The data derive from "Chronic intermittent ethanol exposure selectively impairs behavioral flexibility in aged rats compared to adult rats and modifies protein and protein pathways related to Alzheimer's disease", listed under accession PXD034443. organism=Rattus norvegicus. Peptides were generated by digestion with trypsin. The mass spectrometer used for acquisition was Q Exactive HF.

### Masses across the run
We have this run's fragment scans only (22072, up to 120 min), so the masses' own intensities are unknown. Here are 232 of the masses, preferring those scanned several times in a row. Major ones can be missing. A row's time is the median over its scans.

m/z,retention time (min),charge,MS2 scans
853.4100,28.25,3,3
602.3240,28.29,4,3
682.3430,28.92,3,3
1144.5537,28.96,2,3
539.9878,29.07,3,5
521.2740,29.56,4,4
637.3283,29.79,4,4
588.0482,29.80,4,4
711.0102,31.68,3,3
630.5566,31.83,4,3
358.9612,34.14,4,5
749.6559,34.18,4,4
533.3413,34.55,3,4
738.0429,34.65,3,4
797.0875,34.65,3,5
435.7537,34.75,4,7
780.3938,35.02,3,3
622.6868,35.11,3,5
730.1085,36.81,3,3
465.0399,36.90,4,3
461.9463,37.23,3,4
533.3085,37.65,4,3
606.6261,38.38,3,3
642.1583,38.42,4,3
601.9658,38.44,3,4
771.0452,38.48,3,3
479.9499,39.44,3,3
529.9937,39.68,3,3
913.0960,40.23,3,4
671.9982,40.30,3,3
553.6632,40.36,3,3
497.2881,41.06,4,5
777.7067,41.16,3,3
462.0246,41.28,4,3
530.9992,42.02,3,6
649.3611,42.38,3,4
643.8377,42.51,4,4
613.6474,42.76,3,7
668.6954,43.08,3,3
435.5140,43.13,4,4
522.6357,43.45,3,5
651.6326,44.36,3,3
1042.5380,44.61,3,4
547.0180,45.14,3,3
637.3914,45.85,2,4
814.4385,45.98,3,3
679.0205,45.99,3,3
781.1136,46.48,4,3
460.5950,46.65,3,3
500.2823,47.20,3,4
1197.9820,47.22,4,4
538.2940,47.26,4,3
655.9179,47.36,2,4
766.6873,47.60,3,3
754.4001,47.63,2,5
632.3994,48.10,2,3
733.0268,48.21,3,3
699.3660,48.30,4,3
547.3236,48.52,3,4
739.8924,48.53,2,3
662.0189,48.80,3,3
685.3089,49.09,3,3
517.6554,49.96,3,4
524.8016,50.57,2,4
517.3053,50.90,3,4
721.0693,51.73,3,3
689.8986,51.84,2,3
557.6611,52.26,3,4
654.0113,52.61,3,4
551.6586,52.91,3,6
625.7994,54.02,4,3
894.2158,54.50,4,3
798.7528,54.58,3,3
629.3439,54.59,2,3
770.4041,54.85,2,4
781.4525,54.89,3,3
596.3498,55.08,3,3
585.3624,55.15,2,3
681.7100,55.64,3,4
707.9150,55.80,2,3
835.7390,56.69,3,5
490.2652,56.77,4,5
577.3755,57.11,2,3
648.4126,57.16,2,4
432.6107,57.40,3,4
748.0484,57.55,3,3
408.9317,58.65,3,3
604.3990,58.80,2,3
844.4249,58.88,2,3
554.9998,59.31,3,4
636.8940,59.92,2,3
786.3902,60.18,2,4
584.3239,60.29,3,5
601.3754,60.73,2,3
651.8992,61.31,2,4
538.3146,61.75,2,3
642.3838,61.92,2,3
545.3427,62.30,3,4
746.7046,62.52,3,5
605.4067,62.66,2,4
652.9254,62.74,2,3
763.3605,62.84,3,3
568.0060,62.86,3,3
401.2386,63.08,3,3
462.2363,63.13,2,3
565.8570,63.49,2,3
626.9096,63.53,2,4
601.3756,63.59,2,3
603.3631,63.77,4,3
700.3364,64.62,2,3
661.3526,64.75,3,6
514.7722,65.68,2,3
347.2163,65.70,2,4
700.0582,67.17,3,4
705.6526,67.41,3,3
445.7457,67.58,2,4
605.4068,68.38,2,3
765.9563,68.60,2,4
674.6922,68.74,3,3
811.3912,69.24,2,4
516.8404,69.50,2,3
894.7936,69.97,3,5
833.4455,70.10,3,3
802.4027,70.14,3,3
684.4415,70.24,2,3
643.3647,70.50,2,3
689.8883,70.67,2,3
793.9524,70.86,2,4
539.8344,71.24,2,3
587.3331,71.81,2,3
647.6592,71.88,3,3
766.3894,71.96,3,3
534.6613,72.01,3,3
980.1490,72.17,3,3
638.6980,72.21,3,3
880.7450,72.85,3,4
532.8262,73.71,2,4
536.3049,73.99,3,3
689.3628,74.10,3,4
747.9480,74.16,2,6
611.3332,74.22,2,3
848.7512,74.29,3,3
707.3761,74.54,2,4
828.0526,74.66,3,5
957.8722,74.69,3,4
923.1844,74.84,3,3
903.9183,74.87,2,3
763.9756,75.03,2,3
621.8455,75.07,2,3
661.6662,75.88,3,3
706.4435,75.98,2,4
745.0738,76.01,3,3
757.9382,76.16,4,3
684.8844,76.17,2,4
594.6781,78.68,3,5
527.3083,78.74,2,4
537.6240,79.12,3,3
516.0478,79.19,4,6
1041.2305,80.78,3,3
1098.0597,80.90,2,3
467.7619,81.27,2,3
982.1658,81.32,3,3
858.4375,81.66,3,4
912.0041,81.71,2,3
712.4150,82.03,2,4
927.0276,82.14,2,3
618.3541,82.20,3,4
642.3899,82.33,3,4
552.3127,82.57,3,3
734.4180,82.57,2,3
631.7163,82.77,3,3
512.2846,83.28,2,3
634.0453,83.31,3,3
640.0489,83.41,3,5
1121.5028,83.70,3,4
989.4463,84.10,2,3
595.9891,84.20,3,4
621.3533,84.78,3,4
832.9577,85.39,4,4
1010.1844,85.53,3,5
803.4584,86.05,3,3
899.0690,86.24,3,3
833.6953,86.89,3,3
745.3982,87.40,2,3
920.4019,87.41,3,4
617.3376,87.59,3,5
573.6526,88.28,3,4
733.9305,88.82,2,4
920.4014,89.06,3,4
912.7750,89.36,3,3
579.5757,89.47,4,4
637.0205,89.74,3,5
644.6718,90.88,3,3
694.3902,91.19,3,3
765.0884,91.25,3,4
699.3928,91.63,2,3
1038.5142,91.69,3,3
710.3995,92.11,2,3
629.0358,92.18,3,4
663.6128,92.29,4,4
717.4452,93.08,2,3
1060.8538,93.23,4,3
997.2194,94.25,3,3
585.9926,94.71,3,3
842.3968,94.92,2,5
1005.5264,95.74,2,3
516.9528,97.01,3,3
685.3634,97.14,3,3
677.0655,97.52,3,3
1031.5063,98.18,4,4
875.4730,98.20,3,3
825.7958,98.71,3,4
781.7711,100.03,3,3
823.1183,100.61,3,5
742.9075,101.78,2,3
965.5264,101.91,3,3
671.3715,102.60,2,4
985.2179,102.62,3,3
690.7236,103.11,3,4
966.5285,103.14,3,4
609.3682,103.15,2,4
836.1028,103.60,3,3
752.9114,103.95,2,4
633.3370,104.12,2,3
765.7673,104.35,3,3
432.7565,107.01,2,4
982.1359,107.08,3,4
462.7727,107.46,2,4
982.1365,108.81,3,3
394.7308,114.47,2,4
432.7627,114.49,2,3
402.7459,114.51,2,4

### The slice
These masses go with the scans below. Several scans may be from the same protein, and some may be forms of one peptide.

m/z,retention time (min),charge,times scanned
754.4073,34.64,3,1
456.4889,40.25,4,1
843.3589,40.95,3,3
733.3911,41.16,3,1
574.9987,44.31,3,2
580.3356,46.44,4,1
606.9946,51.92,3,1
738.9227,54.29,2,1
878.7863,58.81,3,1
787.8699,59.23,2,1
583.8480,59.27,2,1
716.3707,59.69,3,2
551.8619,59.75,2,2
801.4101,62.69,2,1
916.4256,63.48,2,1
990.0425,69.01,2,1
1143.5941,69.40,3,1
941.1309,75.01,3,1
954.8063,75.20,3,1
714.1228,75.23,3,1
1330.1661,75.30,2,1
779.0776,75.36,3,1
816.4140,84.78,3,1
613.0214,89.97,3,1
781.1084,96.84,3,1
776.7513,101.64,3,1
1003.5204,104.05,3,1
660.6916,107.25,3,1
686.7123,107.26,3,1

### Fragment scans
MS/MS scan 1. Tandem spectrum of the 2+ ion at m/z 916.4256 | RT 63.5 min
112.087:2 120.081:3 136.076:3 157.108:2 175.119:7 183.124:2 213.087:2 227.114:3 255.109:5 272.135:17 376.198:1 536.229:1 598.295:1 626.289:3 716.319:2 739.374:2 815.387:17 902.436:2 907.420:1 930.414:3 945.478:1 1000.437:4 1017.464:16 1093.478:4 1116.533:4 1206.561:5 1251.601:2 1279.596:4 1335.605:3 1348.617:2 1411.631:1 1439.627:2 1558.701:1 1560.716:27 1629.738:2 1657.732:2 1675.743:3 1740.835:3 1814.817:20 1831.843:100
Top candidate: RDPQELYDVYC(cam)FAR [99%]
Peak annotations: R-NH3 immonium (112.09) | F immonium (120.08) | Y immonium (136.08) | y1-H2O (157.11) | y1 (175.12) | int(DP) (213.09) | b2-NH3 (255.11) | b2 (272.14) | y3-NH3 (376.20) | y4-NH3 (536.23) | a5 (598.30) | b5 (626.29) | y5 (716.32) | b6 (739.37) | y6 (815.39) | b7 (902.44) | precursor-H2O^2+ (907.42) | y7 (930.41) | b8-NH3 (1000.44) | b8 (1017.46) | y8 (1093.48) | b9 (1116.53) | y9 (1206.56) | a10 (1251.60) | b10 (1279.60) | y10 (1335.61) | a11 (1411.63) | b11 (1439.63) | y12 (1560.72) | a13 (1629.74) | b13 (1657.73) | y13 (1675.74) | precursor (1831.84)

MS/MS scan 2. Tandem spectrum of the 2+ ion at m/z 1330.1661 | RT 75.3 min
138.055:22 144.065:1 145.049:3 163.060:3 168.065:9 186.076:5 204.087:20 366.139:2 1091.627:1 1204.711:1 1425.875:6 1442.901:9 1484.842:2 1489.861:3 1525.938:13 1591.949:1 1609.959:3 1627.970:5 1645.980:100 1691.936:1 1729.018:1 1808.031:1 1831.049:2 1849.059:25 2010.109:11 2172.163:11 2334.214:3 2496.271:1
Top candidate: none found

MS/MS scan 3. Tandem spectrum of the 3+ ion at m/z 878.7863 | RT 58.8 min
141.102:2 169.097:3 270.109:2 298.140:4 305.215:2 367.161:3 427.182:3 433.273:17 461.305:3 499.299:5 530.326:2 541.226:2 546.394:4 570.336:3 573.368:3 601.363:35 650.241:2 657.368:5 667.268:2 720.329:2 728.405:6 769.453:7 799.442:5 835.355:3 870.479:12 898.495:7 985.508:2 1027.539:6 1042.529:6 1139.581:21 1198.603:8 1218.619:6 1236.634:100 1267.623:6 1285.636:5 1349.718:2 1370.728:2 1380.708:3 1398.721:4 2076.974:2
Top candidate: (tmtpro)-QPAPAEENGSLPPGDAAASAPLGGR [99%]
Peak annotations: int(PA-CO) (141.10) | int(PA) (169.10) | int(PGD) (270.11) | int(PAE) (298.14) | intact tag (305.22) | int(PPGD) (367.16) | int(PAEE) (427.18) | b1 (433.27) | y5 (499.30) | b2 (530.33) | int(PAEEN) (541.23) | y6 (570.34) | a3 (573.37) | b3 (601.36) | y7 (657.37) | y8 (728.41) | b5 (769.45) | y9 (799.44) | y10 (870.48) | b6 (898.50) | y11 (985.51) | b7 (1027.54) | y12 (1042.53) | y13 (1139.58) | b9 (1198.60) | y14-H2O (1218.62) | y14 (1236.63) | b10-H2O (1267.62) | b10 (1285.64) | y15 (1349.72) | a11 (1370.73) | b11-H2O (1380.71) | b11 (1398.72)

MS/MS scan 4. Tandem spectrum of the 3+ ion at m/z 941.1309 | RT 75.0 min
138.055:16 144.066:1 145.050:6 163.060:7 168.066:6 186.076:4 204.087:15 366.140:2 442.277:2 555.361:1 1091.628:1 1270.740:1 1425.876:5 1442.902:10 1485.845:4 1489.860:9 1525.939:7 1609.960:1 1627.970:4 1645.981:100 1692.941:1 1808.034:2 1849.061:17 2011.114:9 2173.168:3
Top candidate: (tmtpro)-AN(HexNAc2Hex6)ATLLLGPLR [90%]
Peak annotations: HexNAc fragment (138.06) | HexNAc fragment (144.07) | HexNAc-2H2O (168.07) | HexNAc-H2O (186.08) | HexNAc (204.09) | HexHexNAc (366.14) | y4 (442.28) | y5 (555.36) | Y0 (1442.90) | Y1 (1645.98) | Y2 (1849.06) | Y3 (2011.11) | Y4 (2173.17)

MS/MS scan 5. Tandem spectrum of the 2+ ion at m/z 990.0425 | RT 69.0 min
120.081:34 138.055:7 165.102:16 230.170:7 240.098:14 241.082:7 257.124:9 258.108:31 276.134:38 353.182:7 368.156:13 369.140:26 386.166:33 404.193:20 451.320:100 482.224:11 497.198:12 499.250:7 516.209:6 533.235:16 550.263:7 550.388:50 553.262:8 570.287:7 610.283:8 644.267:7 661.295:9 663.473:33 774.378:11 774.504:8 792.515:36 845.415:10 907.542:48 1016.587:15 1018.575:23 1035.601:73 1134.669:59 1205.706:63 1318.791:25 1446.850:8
Top candidate: FQQEQLAVQDELVK(tmtpro) [99%]
Peak annotations: F immonium (120.08) | int(QE-H2O) (240.10) | int(QQ) (257.12) | int(QE) (258.11) | b2 (276.13) | int(QQE-H2O) (368.16) | int(QQE) (386.17) | b3 (404.19) | y1 (451.32) | int(QEQL) (499.25) | b4-NH3 (516.21) | b4 (533.24) | y2 (550.39) | b5-NH3 (644.27) | b5 (661.30) | y3 (663.47) | b6 (774.38) | y4-H2O (774.50) | y4 (792.52) | b7 (845.42) | y5 (907.54) | y6-NH3 (1018.58) | y6 (1035.60) | y7 (1134.67) | y8 (1205.71) | y9 (1318.79) | y10 (1446.85)

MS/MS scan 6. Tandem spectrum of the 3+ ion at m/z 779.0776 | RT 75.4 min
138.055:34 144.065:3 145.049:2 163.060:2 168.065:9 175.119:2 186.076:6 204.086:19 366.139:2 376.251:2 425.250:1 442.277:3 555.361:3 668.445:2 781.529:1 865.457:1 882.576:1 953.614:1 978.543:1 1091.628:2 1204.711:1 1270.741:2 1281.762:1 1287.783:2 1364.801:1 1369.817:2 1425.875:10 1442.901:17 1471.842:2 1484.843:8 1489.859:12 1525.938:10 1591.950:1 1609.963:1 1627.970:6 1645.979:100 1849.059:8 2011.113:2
Top candidate: (tmtpro)-AN(HexNAc2Hex3)ATLLLGPLR [90%]
Peak annotations: HexNAc fragment (138.06) | HexNAc fragment (144.07) | HexNAc-2H2O (168.07) | y1 (175.12) | HexNAc-H2O (186.08) | HexNAc (204.09) | HexHexNAc (366.14) | b1 (376.25) | y4-NH3 (425.25) | y4 (442.28) | y5 (555.36) | y6 (668.45) | y7 (781.53) | y8 (882.58) | y9 (953.61) | Y0 (1442.90) | Y1 (1645.98) | Y2 (1849.06) | Y3 (2011.11)

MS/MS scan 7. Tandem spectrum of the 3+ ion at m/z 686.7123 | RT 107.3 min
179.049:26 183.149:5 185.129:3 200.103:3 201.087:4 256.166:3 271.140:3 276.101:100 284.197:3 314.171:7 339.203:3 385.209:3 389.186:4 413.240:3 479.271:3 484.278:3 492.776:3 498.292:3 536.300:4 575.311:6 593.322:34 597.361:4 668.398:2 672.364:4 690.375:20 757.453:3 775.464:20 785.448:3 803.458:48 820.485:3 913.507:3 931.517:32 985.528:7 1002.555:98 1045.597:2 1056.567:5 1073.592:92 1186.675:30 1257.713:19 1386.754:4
Top candidate: (tmtpro)-SGSGPIQAALAELVALPC(cam) [99%]
Peak annotations: y1 (179.05) | int(AL) (185.13) | int(QA) (200.10) | int(AE) (201.09) | int(AAL) (256.17) | int(QAA) (271.14) | y2 (276.10) | int(LVA) (284.20) | int(LAE) (314.17) | int(PIQ) (339.20) | int(ALAE) (385.21) | y3 (389.19) | int(AELV) (413.24) | b3 (536.30) | b4-H2O (575.31) | b4 (593.32) | b5 (690.38) | a6 (775.46) | b6-H2O (785.45) | b6 (803.46) | b7-H2O (913.51) | b7 (931.52) | b8 (1002.56) | a9 (1045.60) | y10 (1056.57) | b9 (1073.59) | b10 (1186.68) | b11 (1257.71) | b12 (1386.75)

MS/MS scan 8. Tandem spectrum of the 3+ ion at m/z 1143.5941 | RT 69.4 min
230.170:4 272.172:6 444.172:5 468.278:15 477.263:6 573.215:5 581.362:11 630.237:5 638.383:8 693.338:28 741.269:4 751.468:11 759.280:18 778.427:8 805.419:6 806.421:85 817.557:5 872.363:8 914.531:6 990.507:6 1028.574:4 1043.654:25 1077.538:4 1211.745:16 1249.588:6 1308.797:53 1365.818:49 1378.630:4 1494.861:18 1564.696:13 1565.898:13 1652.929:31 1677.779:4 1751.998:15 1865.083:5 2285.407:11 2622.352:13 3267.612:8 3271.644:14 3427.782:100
Top candidate: (tmtpro)-GDSEIPSSGDEGEIVSAEGPPAPELK(tmtpro)PR [99%]
Peak annotations: y2 (272.17) | int(PSSGD) (444.17) | b2 (477.26) | int(PSSGDE) (573.22) | b4 (693.34) | a5 (778.43) | b5 (806.42) | y4 (817.56) | b7 (990.51) | y6 (1043.65) | b8 (1077.54) | y8 (1211.75) | b10 (1249.59) | y9 (1308.80) | y10 (1365.82) | b11 (1378.63) | y11 (1494.86) | b13 (1564.70) | y12 (1565.90) | y13 (1652.93) | b14 (1677.78) | y14 (1752.00) | y15 (1865.08)

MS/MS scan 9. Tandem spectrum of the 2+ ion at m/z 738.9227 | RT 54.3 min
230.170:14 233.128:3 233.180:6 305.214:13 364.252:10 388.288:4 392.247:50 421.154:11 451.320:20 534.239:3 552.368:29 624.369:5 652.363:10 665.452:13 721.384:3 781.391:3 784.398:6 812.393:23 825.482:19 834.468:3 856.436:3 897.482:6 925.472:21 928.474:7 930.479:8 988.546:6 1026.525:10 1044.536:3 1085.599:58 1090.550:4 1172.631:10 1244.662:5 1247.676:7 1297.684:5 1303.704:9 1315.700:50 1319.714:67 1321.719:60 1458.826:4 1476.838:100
Top candidate: (tmtpro)-SPYC(cam)ITK(tmtpro) [99%]
Peak annotations: intact tag (305.21) | a1 (364.25) | b1 (392.25) | int(PYC(cam)) (421.15) | y1 (451.32) | int(PYC(cam)I) (534.24) | y2 (552.37) | a3 (624.37) | b3 (652.36) | y3 (665.45) | a4 (784.40) | b4 (812.39) | y4 (825.48) | a5 (897.48) | b5 (925.47) | y5 (988.55) | b6 (1026.53) | y6 (1085.60) | precursor (1476.84)

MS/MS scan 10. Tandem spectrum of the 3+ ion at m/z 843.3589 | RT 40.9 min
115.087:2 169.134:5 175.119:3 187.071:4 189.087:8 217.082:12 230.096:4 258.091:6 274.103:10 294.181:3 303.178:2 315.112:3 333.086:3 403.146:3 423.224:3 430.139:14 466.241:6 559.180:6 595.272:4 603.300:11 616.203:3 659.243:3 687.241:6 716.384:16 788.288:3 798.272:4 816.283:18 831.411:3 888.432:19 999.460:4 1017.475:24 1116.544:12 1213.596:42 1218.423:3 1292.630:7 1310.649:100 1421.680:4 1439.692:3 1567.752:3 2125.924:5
Top candidate: SEGEPC(cam)GDEGAEPPVEGDIHYQR [99%]
Peak annotations: y1 (175.12) | int(EG) (187.07) | a2 (189.09) | b2 (217.08) | int(PC(cam)-CO) (230.10) | int(PC(cam)) (258.09) | b3 (274.10) | int(PPV) (294.18) | y2 (303.18) | int(PC(cam)G) (315.11) | int(C(cam)GD) (333.09) | b4 (403.15) | int(EPPV) (423.22) | int(PC(cam)GD) (430.14) | y3 (466.24) | int(PC(cam)GDE) (559.18) | int(PPVEGD) (595.27) | y4 (603.30) | int(PC(cam)GDEG) (616.20) | y5 (716.38) | y6 (831.41) | y7 (888.43) | y8-H2O (999.46) | y8 (1017.48) | y9 (1116.54) | y10 (1213.60) | b12 (1218.42) | y11-H2O (1292.63) | y11 (1310.65) | y12-H2O (1421.68) | y12 (1439.69) | y14 (1567.75) | y19 (2125.92)

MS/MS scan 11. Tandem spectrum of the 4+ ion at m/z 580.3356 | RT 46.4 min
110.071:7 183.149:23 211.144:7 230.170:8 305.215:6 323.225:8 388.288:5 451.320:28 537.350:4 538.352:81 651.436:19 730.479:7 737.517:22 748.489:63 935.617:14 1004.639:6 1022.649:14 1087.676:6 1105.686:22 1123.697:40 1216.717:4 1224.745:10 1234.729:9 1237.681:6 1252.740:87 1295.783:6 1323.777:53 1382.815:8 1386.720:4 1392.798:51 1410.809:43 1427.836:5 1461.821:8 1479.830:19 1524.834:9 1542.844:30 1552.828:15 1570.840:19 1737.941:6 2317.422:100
Top candidate: (tmtpro)-K(tmtpro)PTSTEASC(cam)PLSK(tmtpro) [99%]
Peak annotations: int(PL-CO) (183.15) | int(PL) (211.14) | intact tag (305.22) | y1 (451.32) | y2 (538.35) | y3 (651.44) | y4-H2O (730.48) | b1 (737.52) | y4 (748.49) | b3 (935.62) | b4-H2O (1004.64) | b4 (1022.65) | b5-H2O (1105.69) | b5 (1123.70) | a6 (1224.75) | b6-H2O (1234.73) | b6 (1252.74) | a7 (1295.78) | b7 (1323.78) | a8 (1382.82) | b8-H2O (1392.80) | b8 (1410.81) | a9 (1542.84) | b9-H2O (1552.83) | b9 (1570.84)

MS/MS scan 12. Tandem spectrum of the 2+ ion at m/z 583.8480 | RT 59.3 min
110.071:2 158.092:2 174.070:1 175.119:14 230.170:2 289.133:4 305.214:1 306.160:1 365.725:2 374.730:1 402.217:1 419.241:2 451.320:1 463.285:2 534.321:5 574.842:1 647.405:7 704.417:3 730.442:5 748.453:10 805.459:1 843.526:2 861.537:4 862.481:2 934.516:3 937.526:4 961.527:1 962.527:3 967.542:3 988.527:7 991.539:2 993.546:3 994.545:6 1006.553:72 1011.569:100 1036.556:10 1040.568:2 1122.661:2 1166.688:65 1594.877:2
Top candidate: (tmtpro)-GTALTLMR [99%]
Peak annotations: y1-NH3 (158.09) | y1 (175.12) | y2-NH3 (289.13) | intact tag (305.21) | y2 (306.16) | y3-NH3 (402.22) | y3 (419.24) | b2 (463.29) | b3 (534.32) | precursor-H2O^2+ (574.84) | b4 (647.41) | y6 (704.42) | b5-H2O (730.44) | b5 (748.45) | y7 (805.46) | b6-H2O (843.53) | b6 (861.54) | precursor (1166.69)

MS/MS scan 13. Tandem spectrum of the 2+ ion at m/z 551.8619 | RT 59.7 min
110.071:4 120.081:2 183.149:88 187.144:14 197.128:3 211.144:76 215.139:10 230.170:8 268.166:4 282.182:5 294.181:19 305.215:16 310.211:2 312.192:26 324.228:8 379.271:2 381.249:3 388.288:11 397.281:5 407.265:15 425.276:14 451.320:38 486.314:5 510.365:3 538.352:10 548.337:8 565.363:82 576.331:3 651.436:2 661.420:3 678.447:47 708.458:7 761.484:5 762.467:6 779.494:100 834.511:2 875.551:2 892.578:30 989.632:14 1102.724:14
Top candidate: LPITLNK(tmtpro) [95%]; alternatively IPLTINK(tmtpro) [5%]
These differ only by I and L, which have the same mass.
Peak annotations (top candidate): a2 (183.15) | int(IT-CO) (187.14) | int(IT-H2O) (197.13) | b2 (211.14) | int(IT) (215.14) | int(PIT-H2O) (294.18) | intact tag (305.22) | int(PIT) (312.19) | b3 (324.23) | y4-H2O^2+ (381.25) | a4 (397.28) | b4-H2O (407.27) | b4 (425.28) | y1 (451.32) | y6-H2O^2+ (486.31) | y2-NH3 (548.34) | y2 (565.36) | y3-NH3 (661.42) | y3 (678.45) | y4-H2O (761.48) | y4-NH3 (762.47) | y4 (779.49) | y5-NH3 (875.55) | y5 (892.58) | y6 (989.63)

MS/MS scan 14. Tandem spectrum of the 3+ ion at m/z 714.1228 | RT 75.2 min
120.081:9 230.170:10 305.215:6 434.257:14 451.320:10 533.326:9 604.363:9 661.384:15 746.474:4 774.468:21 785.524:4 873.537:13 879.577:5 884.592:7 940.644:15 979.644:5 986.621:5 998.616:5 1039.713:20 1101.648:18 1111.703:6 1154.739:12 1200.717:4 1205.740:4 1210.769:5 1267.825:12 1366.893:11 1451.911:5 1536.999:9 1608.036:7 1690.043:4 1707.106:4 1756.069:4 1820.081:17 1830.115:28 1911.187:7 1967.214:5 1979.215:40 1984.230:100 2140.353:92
Top candidate: (tmtpro)-EVAGIVLDVGK(tmtpro)K(tmtpro) [99%]
Peak annotations: intact tag (305.22) | b1 (434.26) | y1 (451.32) | b2 (533.33) | b3 (604.36) | b4 (661.38) | a5 (746.47) | b5 (774.47) | b6 (873.54) | y3 (940.64) | b7 (986.62) | y4 (1039.71) | b8 (1101.65) | y5 (1154.74) | b9 (1200.72) | y6 (1267.83) | y7 (1366.89) | y9 (1537.00) | y10 (1608.04) | b11 (1690.04) | y11 (1707.11) | precursor (2140.35)

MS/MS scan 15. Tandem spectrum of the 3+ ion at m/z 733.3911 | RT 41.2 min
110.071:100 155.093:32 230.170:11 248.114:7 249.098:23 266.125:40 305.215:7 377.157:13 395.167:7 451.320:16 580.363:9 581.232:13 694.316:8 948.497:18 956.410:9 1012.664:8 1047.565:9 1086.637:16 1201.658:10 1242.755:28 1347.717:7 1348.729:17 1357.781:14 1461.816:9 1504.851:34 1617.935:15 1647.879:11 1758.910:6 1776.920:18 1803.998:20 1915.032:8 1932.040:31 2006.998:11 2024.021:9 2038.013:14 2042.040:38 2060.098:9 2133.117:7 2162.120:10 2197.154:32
Top candidate: HQEGEIFDTEK(tmtpro)EK(tmtpro) [99%]
Peak annotations: H immonium (110.07) | b2-H2O (248.11) | b2-NH3 (249.10) | b2 (266.13) | intact tag (305.22) | b3-H2O (377.16) | b3 (395.17) | y1 (451.32) | y2 (580.36) | b5 (581.23) | b6 (694.32) | b8 (956.41) | y3 (1012.66) | y5 (1242.76) | y6 (1357.78) | y7 (1504.85) | y8 (1617.94) | y10 (1804.00) | y11-H2O (1915.03)

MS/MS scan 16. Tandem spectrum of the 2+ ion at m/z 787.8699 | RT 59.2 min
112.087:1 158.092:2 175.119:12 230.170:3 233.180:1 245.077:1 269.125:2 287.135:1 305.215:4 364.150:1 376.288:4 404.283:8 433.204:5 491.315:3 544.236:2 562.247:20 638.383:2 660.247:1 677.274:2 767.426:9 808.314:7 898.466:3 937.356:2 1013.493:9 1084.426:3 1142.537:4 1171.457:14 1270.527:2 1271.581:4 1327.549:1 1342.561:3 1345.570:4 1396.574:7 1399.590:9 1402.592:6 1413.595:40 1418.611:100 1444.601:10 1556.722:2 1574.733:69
Top candidate: (tmtpro)-VSFEMDEEER [99%]
Peak annotations: R-NH3 immonium (112.09) | y1-NH3 (158.09) | y1 (175.12) | y2-NH3 (287.14) | intact tag (305.22) | int(SFE) (364.15) | a1 (376.29) | b1 (404.28) | y3 (433.20) | b2 (491.32) | y4-H2O (544.24) | y4 (562.25) | b3 (638.38) | y5-NH3 (660.25) | y5 (677.27) | b4 (767.43) | y6 (808.31) | b5 (898.47) | y7 (937.36) | b6 (1013.49) | y8 (1084.43) | b7 (1142.54) | y9 (1171.46) | b8 (1271.58) | precursor (1574.73)

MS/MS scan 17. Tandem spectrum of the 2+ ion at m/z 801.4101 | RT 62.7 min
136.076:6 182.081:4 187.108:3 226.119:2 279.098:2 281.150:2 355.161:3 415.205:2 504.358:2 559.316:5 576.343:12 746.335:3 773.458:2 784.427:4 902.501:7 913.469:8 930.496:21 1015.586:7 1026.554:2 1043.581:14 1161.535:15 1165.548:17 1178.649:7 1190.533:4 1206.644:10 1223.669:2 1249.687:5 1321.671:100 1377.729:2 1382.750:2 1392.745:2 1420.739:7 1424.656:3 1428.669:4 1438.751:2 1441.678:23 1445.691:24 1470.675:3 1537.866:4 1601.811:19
Top candidate: (tmtpro)-RDPQELYDVY [99%]
Peak annotations: Y immonium (136.08) | y1 (182.08) | int(PQ) (226.12) | int(YD) (279.10) | y2 (281.15) | int(PQE) (355.16) | b2-NH3 (559.32) | b2 (576.34) | int(PQELYD) (746.34) | b4-NH3 (784.43) | a5 (902.50) | b5-NH3 (913.47) | b5 (930.50) | a6 (1015.59) | b6-NH3 (1026.55) | b6 (1043.58) | a7 (1178.65) | b7 (1206.64) | b8 (1321.67) | a9 (1392.75) | b9 (1420.74) | precursor (1601.81)

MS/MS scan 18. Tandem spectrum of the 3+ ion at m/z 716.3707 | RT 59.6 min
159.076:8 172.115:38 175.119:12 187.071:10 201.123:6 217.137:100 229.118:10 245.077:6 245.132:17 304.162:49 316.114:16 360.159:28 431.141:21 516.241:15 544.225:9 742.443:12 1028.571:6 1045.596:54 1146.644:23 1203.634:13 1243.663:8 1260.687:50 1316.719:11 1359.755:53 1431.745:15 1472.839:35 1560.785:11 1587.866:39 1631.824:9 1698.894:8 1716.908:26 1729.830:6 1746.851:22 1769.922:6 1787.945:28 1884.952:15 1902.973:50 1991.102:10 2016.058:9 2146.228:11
Top candidate: MLDAEDIVNTPK(tmtpro)PDER [99%]
Peak annotations: int(DA-CO) (159.08) | y1 (175.12) | int(DA) (187.07) | int(LD-CO) (201.12) | a2 (217.14) | int(LD) (229.12) | int(ED) (245.08) | b2 (245.13) | y2 (304.16) | int(DAE) (316.11) | b3 (360.16) | int(DAED) (431.14) | y4 (516.24) | int(PK(tmtpro)PD) (742.44) | y6-NH3 (1028.57) | y6 (1045.60) | y7 (1146.64) | y8-NH3 (1243.66) | y8 (1260.69) | y9 (1359.76) | y10 (1472.84) | y11 (1587.87) | y12-H2O (1698.89) | y12 (1716.91) | y13-H2O (1769.92) | y13 (1787.95) | y14-H2O (1884.95) | y14 (1902.97) | y15 (2016.06)

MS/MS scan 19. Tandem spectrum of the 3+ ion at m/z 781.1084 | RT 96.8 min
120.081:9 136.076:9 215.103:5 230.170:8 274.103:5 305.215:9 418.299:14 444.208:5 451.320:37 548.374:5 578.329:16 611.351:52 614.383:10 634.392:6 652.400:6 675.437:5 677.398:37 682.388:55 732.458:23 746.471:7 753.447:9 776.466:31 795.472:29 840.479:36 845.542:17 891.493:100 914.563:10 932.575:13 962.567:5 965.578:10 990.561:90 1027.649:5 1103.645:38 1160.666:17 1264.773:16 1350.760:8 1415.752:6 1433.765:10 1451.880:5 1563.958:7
Top candidate: (tmtpro)-LC(cam)VVDVIGSEGLLAC(cam)K(tmtpro) [99%]
Peak annotations: int(VD) (215.10) | int(GSE) (274.10) | intact tag (305.22) | b1 (418.30) | y1 (451.32) | b2 (578.33) | y2 (611.35) | b3 (677.40) | y3 (682.39) | b4 (776.47) | y4 (795.47) | b5 (891.49) | a6 (962.57) | y6 (965.58) | b6 (990.56) | b7 (1103.65) | b8 (1160.67) | b11-H2O (1415.75) | b11 (1433.77)
Probably co-isolated: (tmtpro)-VTQVLSLGADVLPEYK(tmtpro), 3+, precursor 780.79. Ions: y2 (614.38) | b4 (732.46) | y4 (840.48) | b5 (845.54) | b6 (932.58)

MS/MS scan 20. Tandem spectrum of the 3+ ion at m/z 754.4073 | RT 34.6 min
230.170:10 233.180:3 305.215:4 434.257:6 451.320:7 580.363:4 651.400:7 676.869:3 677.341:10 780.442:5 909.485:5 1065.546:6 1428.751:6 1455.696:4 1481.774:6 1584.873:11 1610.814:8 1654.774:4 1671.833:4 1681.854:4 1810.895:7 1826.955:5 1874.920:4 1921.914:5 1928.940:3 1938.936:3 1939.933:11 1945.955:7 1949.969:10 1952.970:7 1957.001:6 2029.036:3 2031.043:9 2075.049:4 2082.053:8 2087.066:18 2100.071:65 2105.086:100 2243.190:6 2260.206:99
Top candidate: (tmtpro)-EGADNK(tmtpro)EEEAEK(tmtpro) [99%]
Peak annotations: intact tag (305.22) | b1 (434.26) | y1 (451.32) | y2 (580.36) | y3 (651.40) | b7^2+ (676.87) | b4 (677.34) | y4 (780.44) | y5 (909.49) | b8 (1481.77) | y8 (1584.87) | b9 (1610.81) | b10 (1681.85) | b11 (1810.90)

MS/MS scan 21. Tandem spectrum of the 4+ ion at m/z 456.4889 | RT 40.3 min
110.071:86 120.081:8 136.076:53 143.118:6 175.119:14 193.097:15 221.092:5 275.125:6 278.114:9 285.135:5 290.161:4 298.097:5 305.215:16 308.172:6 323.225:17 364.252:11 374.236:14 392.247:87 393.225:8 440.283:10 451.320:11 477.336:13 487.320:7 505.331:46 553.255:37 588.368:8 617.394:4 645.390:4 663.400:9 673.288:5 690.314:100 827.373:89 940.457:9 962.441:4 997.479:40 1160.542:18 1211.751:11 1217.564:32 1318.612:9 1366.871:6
Top candidate: (tmtpro)-SLTGYGIHHC(cam)FAR [99%]
Peak annotations: H immonium (110.07) | F immonium (120.08) | Y immonium (136.08) | y1 (175.12) | int(GY-CO) (193.10) | int(GY) (221.09) | int(HH) (275.13) | int(GYG) (278.11) | int(HC(cam)) (298.10) | intact tag (305.22) | int(GIH) (308.17) | a1 (364.25) | b1 (392.25) | y3 (393.23) | a2 (477.34) | b2-H2O (487.32) | b2 (505.33) | y4 (553.26) | b3-H2O (588.37) | b4-H2O (645.39) | b4 (663.40) | y5-NH3 (673.29) | y5 (690.31) | y6 (827.37) | y7 (940.46) | y8 (997.48) | y9 (1160.54) | y10 (1217.56) | y11 (1318.61)

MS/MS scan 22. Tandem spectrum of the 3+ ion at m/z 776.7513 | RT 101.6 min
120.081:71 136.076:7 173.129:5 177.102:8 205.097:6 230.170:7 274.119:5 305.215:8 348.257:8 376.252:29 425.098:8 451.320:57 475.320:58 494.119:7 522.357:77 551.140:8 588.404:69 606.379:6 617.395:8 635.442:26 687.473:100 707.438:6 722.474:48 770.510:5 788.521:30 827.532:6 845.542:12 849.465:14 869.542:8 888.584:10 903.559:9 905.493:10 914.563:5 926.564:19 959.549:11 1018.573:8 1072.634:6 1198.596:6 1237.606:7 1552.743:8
Top candidate: (tmtpro)-AVLVTGC(triox)DSGFGFSLAK(tmtpro) [85%]; alternatively another sequence or form [15%]
Peak annotations: F immonium (120.08) | int(GF-CO) (177.10) | int(GF) (205.10) | intact tag (305.22) | a1 (348.26) | b1 (376.25) | int(TGC(triox)D) (425.10) | y1 (451.32) | b2 (475.32) | y2 (522.36) | b3 (588.40) | y3 (635.44) | b4 (687.47) | y4 (722.47) | b5-H2O (770.51) | b5 (788.52) | b6-H2O (827.53) | b6 (845.54) | y5 (869.54) | y6 (926.56) | b9 (1198.60) | b10-H2O (1237.61)

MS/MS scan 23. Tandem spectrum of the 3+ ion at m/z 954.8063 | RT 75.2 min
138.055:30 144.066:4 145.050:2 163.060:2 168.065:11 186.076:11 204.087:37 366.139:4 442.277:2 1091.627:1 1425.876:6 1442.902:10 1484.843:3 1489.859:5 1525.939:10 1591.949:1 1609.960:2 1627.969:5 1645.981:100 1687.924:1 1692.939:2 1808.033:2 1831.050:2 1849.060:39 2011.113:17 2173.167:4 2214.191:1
Top candidate: no peptide assigned

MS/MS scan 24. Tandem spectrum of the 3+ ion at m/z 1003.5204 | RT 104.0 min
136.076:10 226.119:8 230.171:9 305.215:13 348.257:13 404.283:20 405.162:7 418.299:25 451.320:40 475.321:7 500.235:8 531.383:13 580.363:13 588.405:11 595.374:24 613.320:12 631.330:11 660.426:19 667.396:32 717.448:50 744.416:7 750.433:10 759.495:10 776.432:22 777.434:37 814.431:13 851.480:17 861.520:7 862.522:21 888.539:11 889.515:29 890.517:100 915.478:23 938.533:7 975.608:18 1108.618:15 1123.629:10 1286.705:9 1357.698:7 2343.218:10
Top candidate: TTSDLLLVMSNLYSLNAGSLTM(ox)SEK(tmtpro) [90%]
Peak annotations: Y immonium (136.08) | intact tag (305.22) | b4 (405.16) | y1 (451.32) | b5-H2O (500.24) | y2 (580.36) | b6-H2O (613.32) | b6 (631.33) | y3 (667.40) | b7 (744.42) | y4-CH4SO (750.43) | y4 (814.43) | y5-CH4SO (851.48) | y5 (915.48) | y8-CH4SO (1108.62) | y10 (1357.70)

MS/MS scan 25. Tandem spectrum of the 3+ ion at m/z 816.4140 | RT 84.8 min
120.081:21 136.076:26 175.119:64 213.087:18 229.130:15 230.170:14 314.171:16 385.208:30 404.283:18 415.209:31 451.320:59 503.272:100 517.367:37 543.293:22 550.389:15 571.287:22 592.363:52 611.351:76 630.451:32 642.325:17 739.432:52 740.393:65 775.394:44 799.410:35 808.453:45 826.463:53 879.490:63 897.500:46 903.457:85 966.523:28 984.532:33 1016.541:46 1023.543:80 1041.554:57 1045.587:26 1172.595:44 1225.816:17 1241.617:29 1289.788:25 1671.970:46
Top candidate: (tmtpro)-STVFSASGMC(cam)VLYEC(cam)K(tmtpro) [99%]
Peak annotations: F immonium (120.08) | Y immonium (136.08) | y1 (451.32) | b3 (592.36) | y2 (611.35) | b4 (739.43) | y3 (740.39) | b5-H2O (808.45) | b5 (826.46) | b6-H2O (879.49) | b6 (897.50) | y4 (903.46) | b7-H2O (966.52) | b7 (984.53) | y5 (1016.54) | b8-H2O (1023.54) | b8 (1041.55) | b9 (1172.60)

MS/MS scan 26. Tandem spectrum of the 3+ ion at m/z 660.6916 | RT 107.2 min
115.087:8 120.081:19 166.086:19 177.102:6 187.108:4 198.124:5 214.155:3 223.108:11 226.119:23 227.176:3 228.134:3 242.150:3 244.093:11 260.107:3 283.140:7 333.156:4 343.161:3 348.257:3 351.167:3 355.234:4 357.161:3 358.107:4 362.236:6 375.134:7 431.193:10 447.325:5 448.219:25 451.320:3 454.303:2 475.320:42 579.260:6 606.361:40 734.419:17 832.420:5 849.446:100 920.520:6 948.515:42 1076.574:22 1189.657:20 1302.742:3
Top candidate: (tmtpro)-GIMQDVQLLVMPQGF [99%]
Peak annotations: F immonium (120.08) | y1 (166.09) | int(PQ-CO) (198.12) | int(QL-CO) (214.16) | y2 (223.11) | int(PQ) (226.12) | int(LL) (227.18) | int(VQ) (228.13) | int(QL) (242.15) | int(QD) (244.09) | int(MQ) (260.11) | int(PQG) (283.14) | y3-H2O (333.16) | int(QDV) (343.16) | y3 (351.17) | int(QLL) (355.23) | int(MPQ) (357.16) | b1 (362.24) | int(MQD) (375.13) | y4-NH3 (431.19) | a2 (447.33) | y4 (448.22) | int(VQLL) (454.30) | b2 (475.32) | y5 (579.26) | b3 (606.36) | b4 (734.42) | b5-NH3 (832.42) | b5 (849.45) | a6 (920.52) | b6 (948.52) | b7 (1076.57) | b8 (1189.66) | b9 (1302.74)

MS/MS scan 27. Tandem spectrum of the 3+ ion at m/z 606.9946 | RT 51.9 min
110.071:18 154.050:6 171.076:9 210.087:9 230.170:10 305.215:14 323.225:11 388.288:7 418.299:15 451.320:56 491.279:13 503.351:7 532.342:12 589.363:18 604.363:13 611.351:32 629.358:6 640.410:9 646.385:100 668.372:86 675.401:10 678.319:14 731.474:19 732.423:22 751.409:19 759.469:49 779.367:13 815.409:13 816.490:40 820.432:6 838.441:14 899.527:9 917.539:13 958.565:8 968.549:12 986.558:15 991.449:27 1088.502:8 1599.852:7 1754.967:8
Top candidate: (tmtpro)-LNGGLGTSM(ox)GC(cam)K(tmtpro) [99%]
Peak annotations: intact tag (305.22) | b1 (418.30) | y1 (451.32) | b2 (532.34) | b3 (589.36) | y2 (611.35) | b4-NH3 (629.36) | b4 (646.39) | y3 (668.37) | a5 (731.47) | y4-CH4SO (751.41) | b5 (759.47) | y4 (815.41) | b6 (816.49) | y5-CH4SO (838.44) | b7-H2O (899.53) | b7 (917.54) | b8-H2O (986.56)

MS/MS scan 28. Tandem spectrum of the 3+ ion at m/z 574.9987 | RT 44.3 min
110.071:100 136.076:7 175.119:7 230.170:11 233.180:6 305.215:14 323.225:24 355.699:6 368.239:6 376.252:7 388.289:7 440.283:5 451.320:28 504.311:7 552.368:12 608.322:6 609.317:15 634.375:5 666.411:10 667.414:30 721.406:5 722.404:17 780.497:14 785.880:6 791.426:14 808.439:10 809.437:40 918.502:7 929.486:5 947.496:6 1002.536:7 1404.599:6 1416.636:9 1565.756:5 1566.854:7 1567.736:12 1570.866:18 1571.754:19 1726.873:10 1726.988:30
Top candidate: (tmtpro)-AC(cam)ALSHINTK(tmtpro) [90%]
Peak annotations: H immonium (110.07) | intact tag (305.22) | b1 (376.25) | y1 (451.32) | y2 (552.37) | y3 (666.41)

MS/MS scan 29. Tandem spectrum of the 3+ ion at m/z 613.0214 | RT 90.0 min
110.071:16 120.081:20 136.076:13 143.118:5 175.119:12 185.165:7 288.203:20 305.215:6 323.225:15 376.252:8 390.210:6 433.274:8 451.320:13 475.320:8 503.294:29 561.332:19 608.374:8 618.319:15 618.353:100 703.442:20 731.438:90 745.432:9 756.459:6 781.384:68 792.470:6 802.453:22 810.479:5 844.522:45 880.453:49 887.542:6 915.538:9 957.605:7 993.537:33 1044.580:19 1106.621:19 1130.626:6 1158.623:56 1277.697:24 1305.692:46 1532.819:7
Top candidate: (tmtpro)-GAQGILLVYDITNR [98%]
Peak annotations: Y immonium (136.08) | y1 (175.12) | intact tag (305.22) | y3 (390.21) | b2 (433.27) | y4 (503.29) | b3 (561.33) | y5 (618.32) | b4 (618.35) | a5 (703.44) | b5 (731.44) | y6 (781.38) | b6 (844.52) | y7 (880.45) | b7 (957.61) | y8 (993.54) | y9 (1106.62)

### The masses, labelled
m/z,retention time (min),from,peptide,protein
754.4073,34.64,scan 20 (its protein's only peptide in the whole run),(tmtpro)-EGADNK(tmtpro)EEEAEK(tmtpro),RGD1562502 protein (B2RYV5) (rests on one peptide)
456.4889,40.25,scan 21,(tmtpro)-SLTGYGIHHC(cam)FAR,Slc22a23
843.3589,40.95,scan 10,SEGEPC(cam)GDEGAEPPVEGDIHYQR,Slc32a1
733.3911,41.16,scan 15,HQEGEIFDTEK(tmtpro)EK(tmtpro),Rpl6
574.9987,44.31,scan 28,(tmtpro)-AC(cam)ALSHINTK(tmtpro),Cryzl1
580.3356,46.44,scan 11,(tmtpro)-K(tmtpro)PTSTEASC(cam)PLSK(tmtpro),Inppl1
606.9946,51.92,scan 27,(tmtpro)-LNGGLGTSM(ox)GC(cam)K(tmtpro),Ugp2
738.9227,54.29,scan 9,(tmtpro)-SPYC(cam)ITK(tmtpro),Bdh1
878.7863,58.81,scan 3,(tmtpro)-QPAPAEENGSLPPGDAAASAPLGGR,Slc22a23
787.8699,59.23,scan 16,(tmtpro)-VSFEMDEEER,Chchd6
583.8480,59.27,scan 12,(tmtpro)-GTALTLMR,Slc25a20
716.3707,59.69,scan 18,MLDAEDIVNTPK(tmtpro)PDER,Actn2
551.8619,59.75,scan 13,LPITLNK(tmtpro),Ap2a2 (or a close relative)
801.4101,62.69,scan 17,(tmtpro)-RDPQELYDVY,Ncan
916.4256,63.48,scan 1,RDPQELYDVYC(cam)FAR,Ncan
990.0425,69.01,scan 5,FQQEQLAVQDELVK(tmtpro),Chchd6
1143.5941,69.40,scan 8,(tmtpro)-GDSEIPSSGDEGEIVSAEGPPAPELK(tmtpro)PR,Ncan
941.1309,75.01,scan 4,(tmtpro)-AN(HexNAc2Hex6)ATLLLGPLR,Ncan
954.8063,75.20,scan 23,no label,-
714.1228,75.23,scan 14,(tmtpro)-EVAGIVLDVGK(tmtpro)K(tmtpro),Cryzl1
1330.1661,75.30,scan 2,no label,-
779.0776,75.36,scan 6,(tmtpro)-AN(HexNAc2Hex3)ATLLLGPLR,Ncan
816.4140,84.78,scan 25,(tmtpro)-STVFSASGMC(cam)VLYEC(cam)K(tmtpro),Nell2
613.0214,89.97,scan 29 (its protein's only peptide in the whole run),(tmtpro)-GAQGILLVYDITNR,Rab40c (rests on one peptide)
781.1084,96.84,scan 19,(tmtpro)-LC(cam)VVDVIGSEGLLAC(cam)K(tmtpro),Ap4e1
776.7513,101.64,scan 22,(tmtpro)-AVLVTGC(triox)DSGFGFSLAK(tmtpro),Bdh1
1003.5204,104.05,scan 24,TTSDLLLVMSNLYSLNAGSLTM(ox)SEK(tmtpro),Ugp2
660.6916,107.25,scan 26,(tmtpro)-GIMQDVQLLVMPQGF,Nell2
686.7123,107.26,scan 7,(tmtpro)-SGSGPIQAALAELVALPC(cam),Ncan

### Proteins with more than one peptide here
- Scans 1, 4, 6, 7, 8 and 17: 5 peptides of Neurocan core protein (Ncan, P55067). These scans cover residues 41-58, 120-130, 242-255 and 365-392 of its 1257 residues.
- Scans 3 and 21: 2 peptides of Solute carrier family 22 member 23 (Slc22a23, Q9QZG1). These scans cover residues 17-41 and 433-445 of its 689 residues.
- Scans 5 and 16: 2 peptides of MICOS complex subunit Mic25 (Chchd6, D4A7N1). These scans cover residues 12-21 and 118-131 of its 261 residues.
- Scans 9 and 22: 2 peptides of D-beta-hydroxybutyrate dehydrogenase, mitochondrial (Bdh1, P29147). These scans cover residues 57-73 and 206-212 of its 343 residues.
- Scans 14 and 28: 2 peptides of Crystallin zeta like 1 (Cryzl1, Q5XI39). These scans cover residues 39-48 and 65-76 of its 348 residues.
- Scans 24 and 27: 2 peptides of UTP--glucose-1-phosphate uridylyltransferase (Ugp2, A0A9K3Y8H8). These scans cover residues 113-124 and 397-421 of its 508 residues.
- Scans 25 and 26: 2 peptides of Protein kinase C-binding protein NELL2 (Nell2, Q62918). These scans cover residues 206-220 and 350-365 of its 819 residues.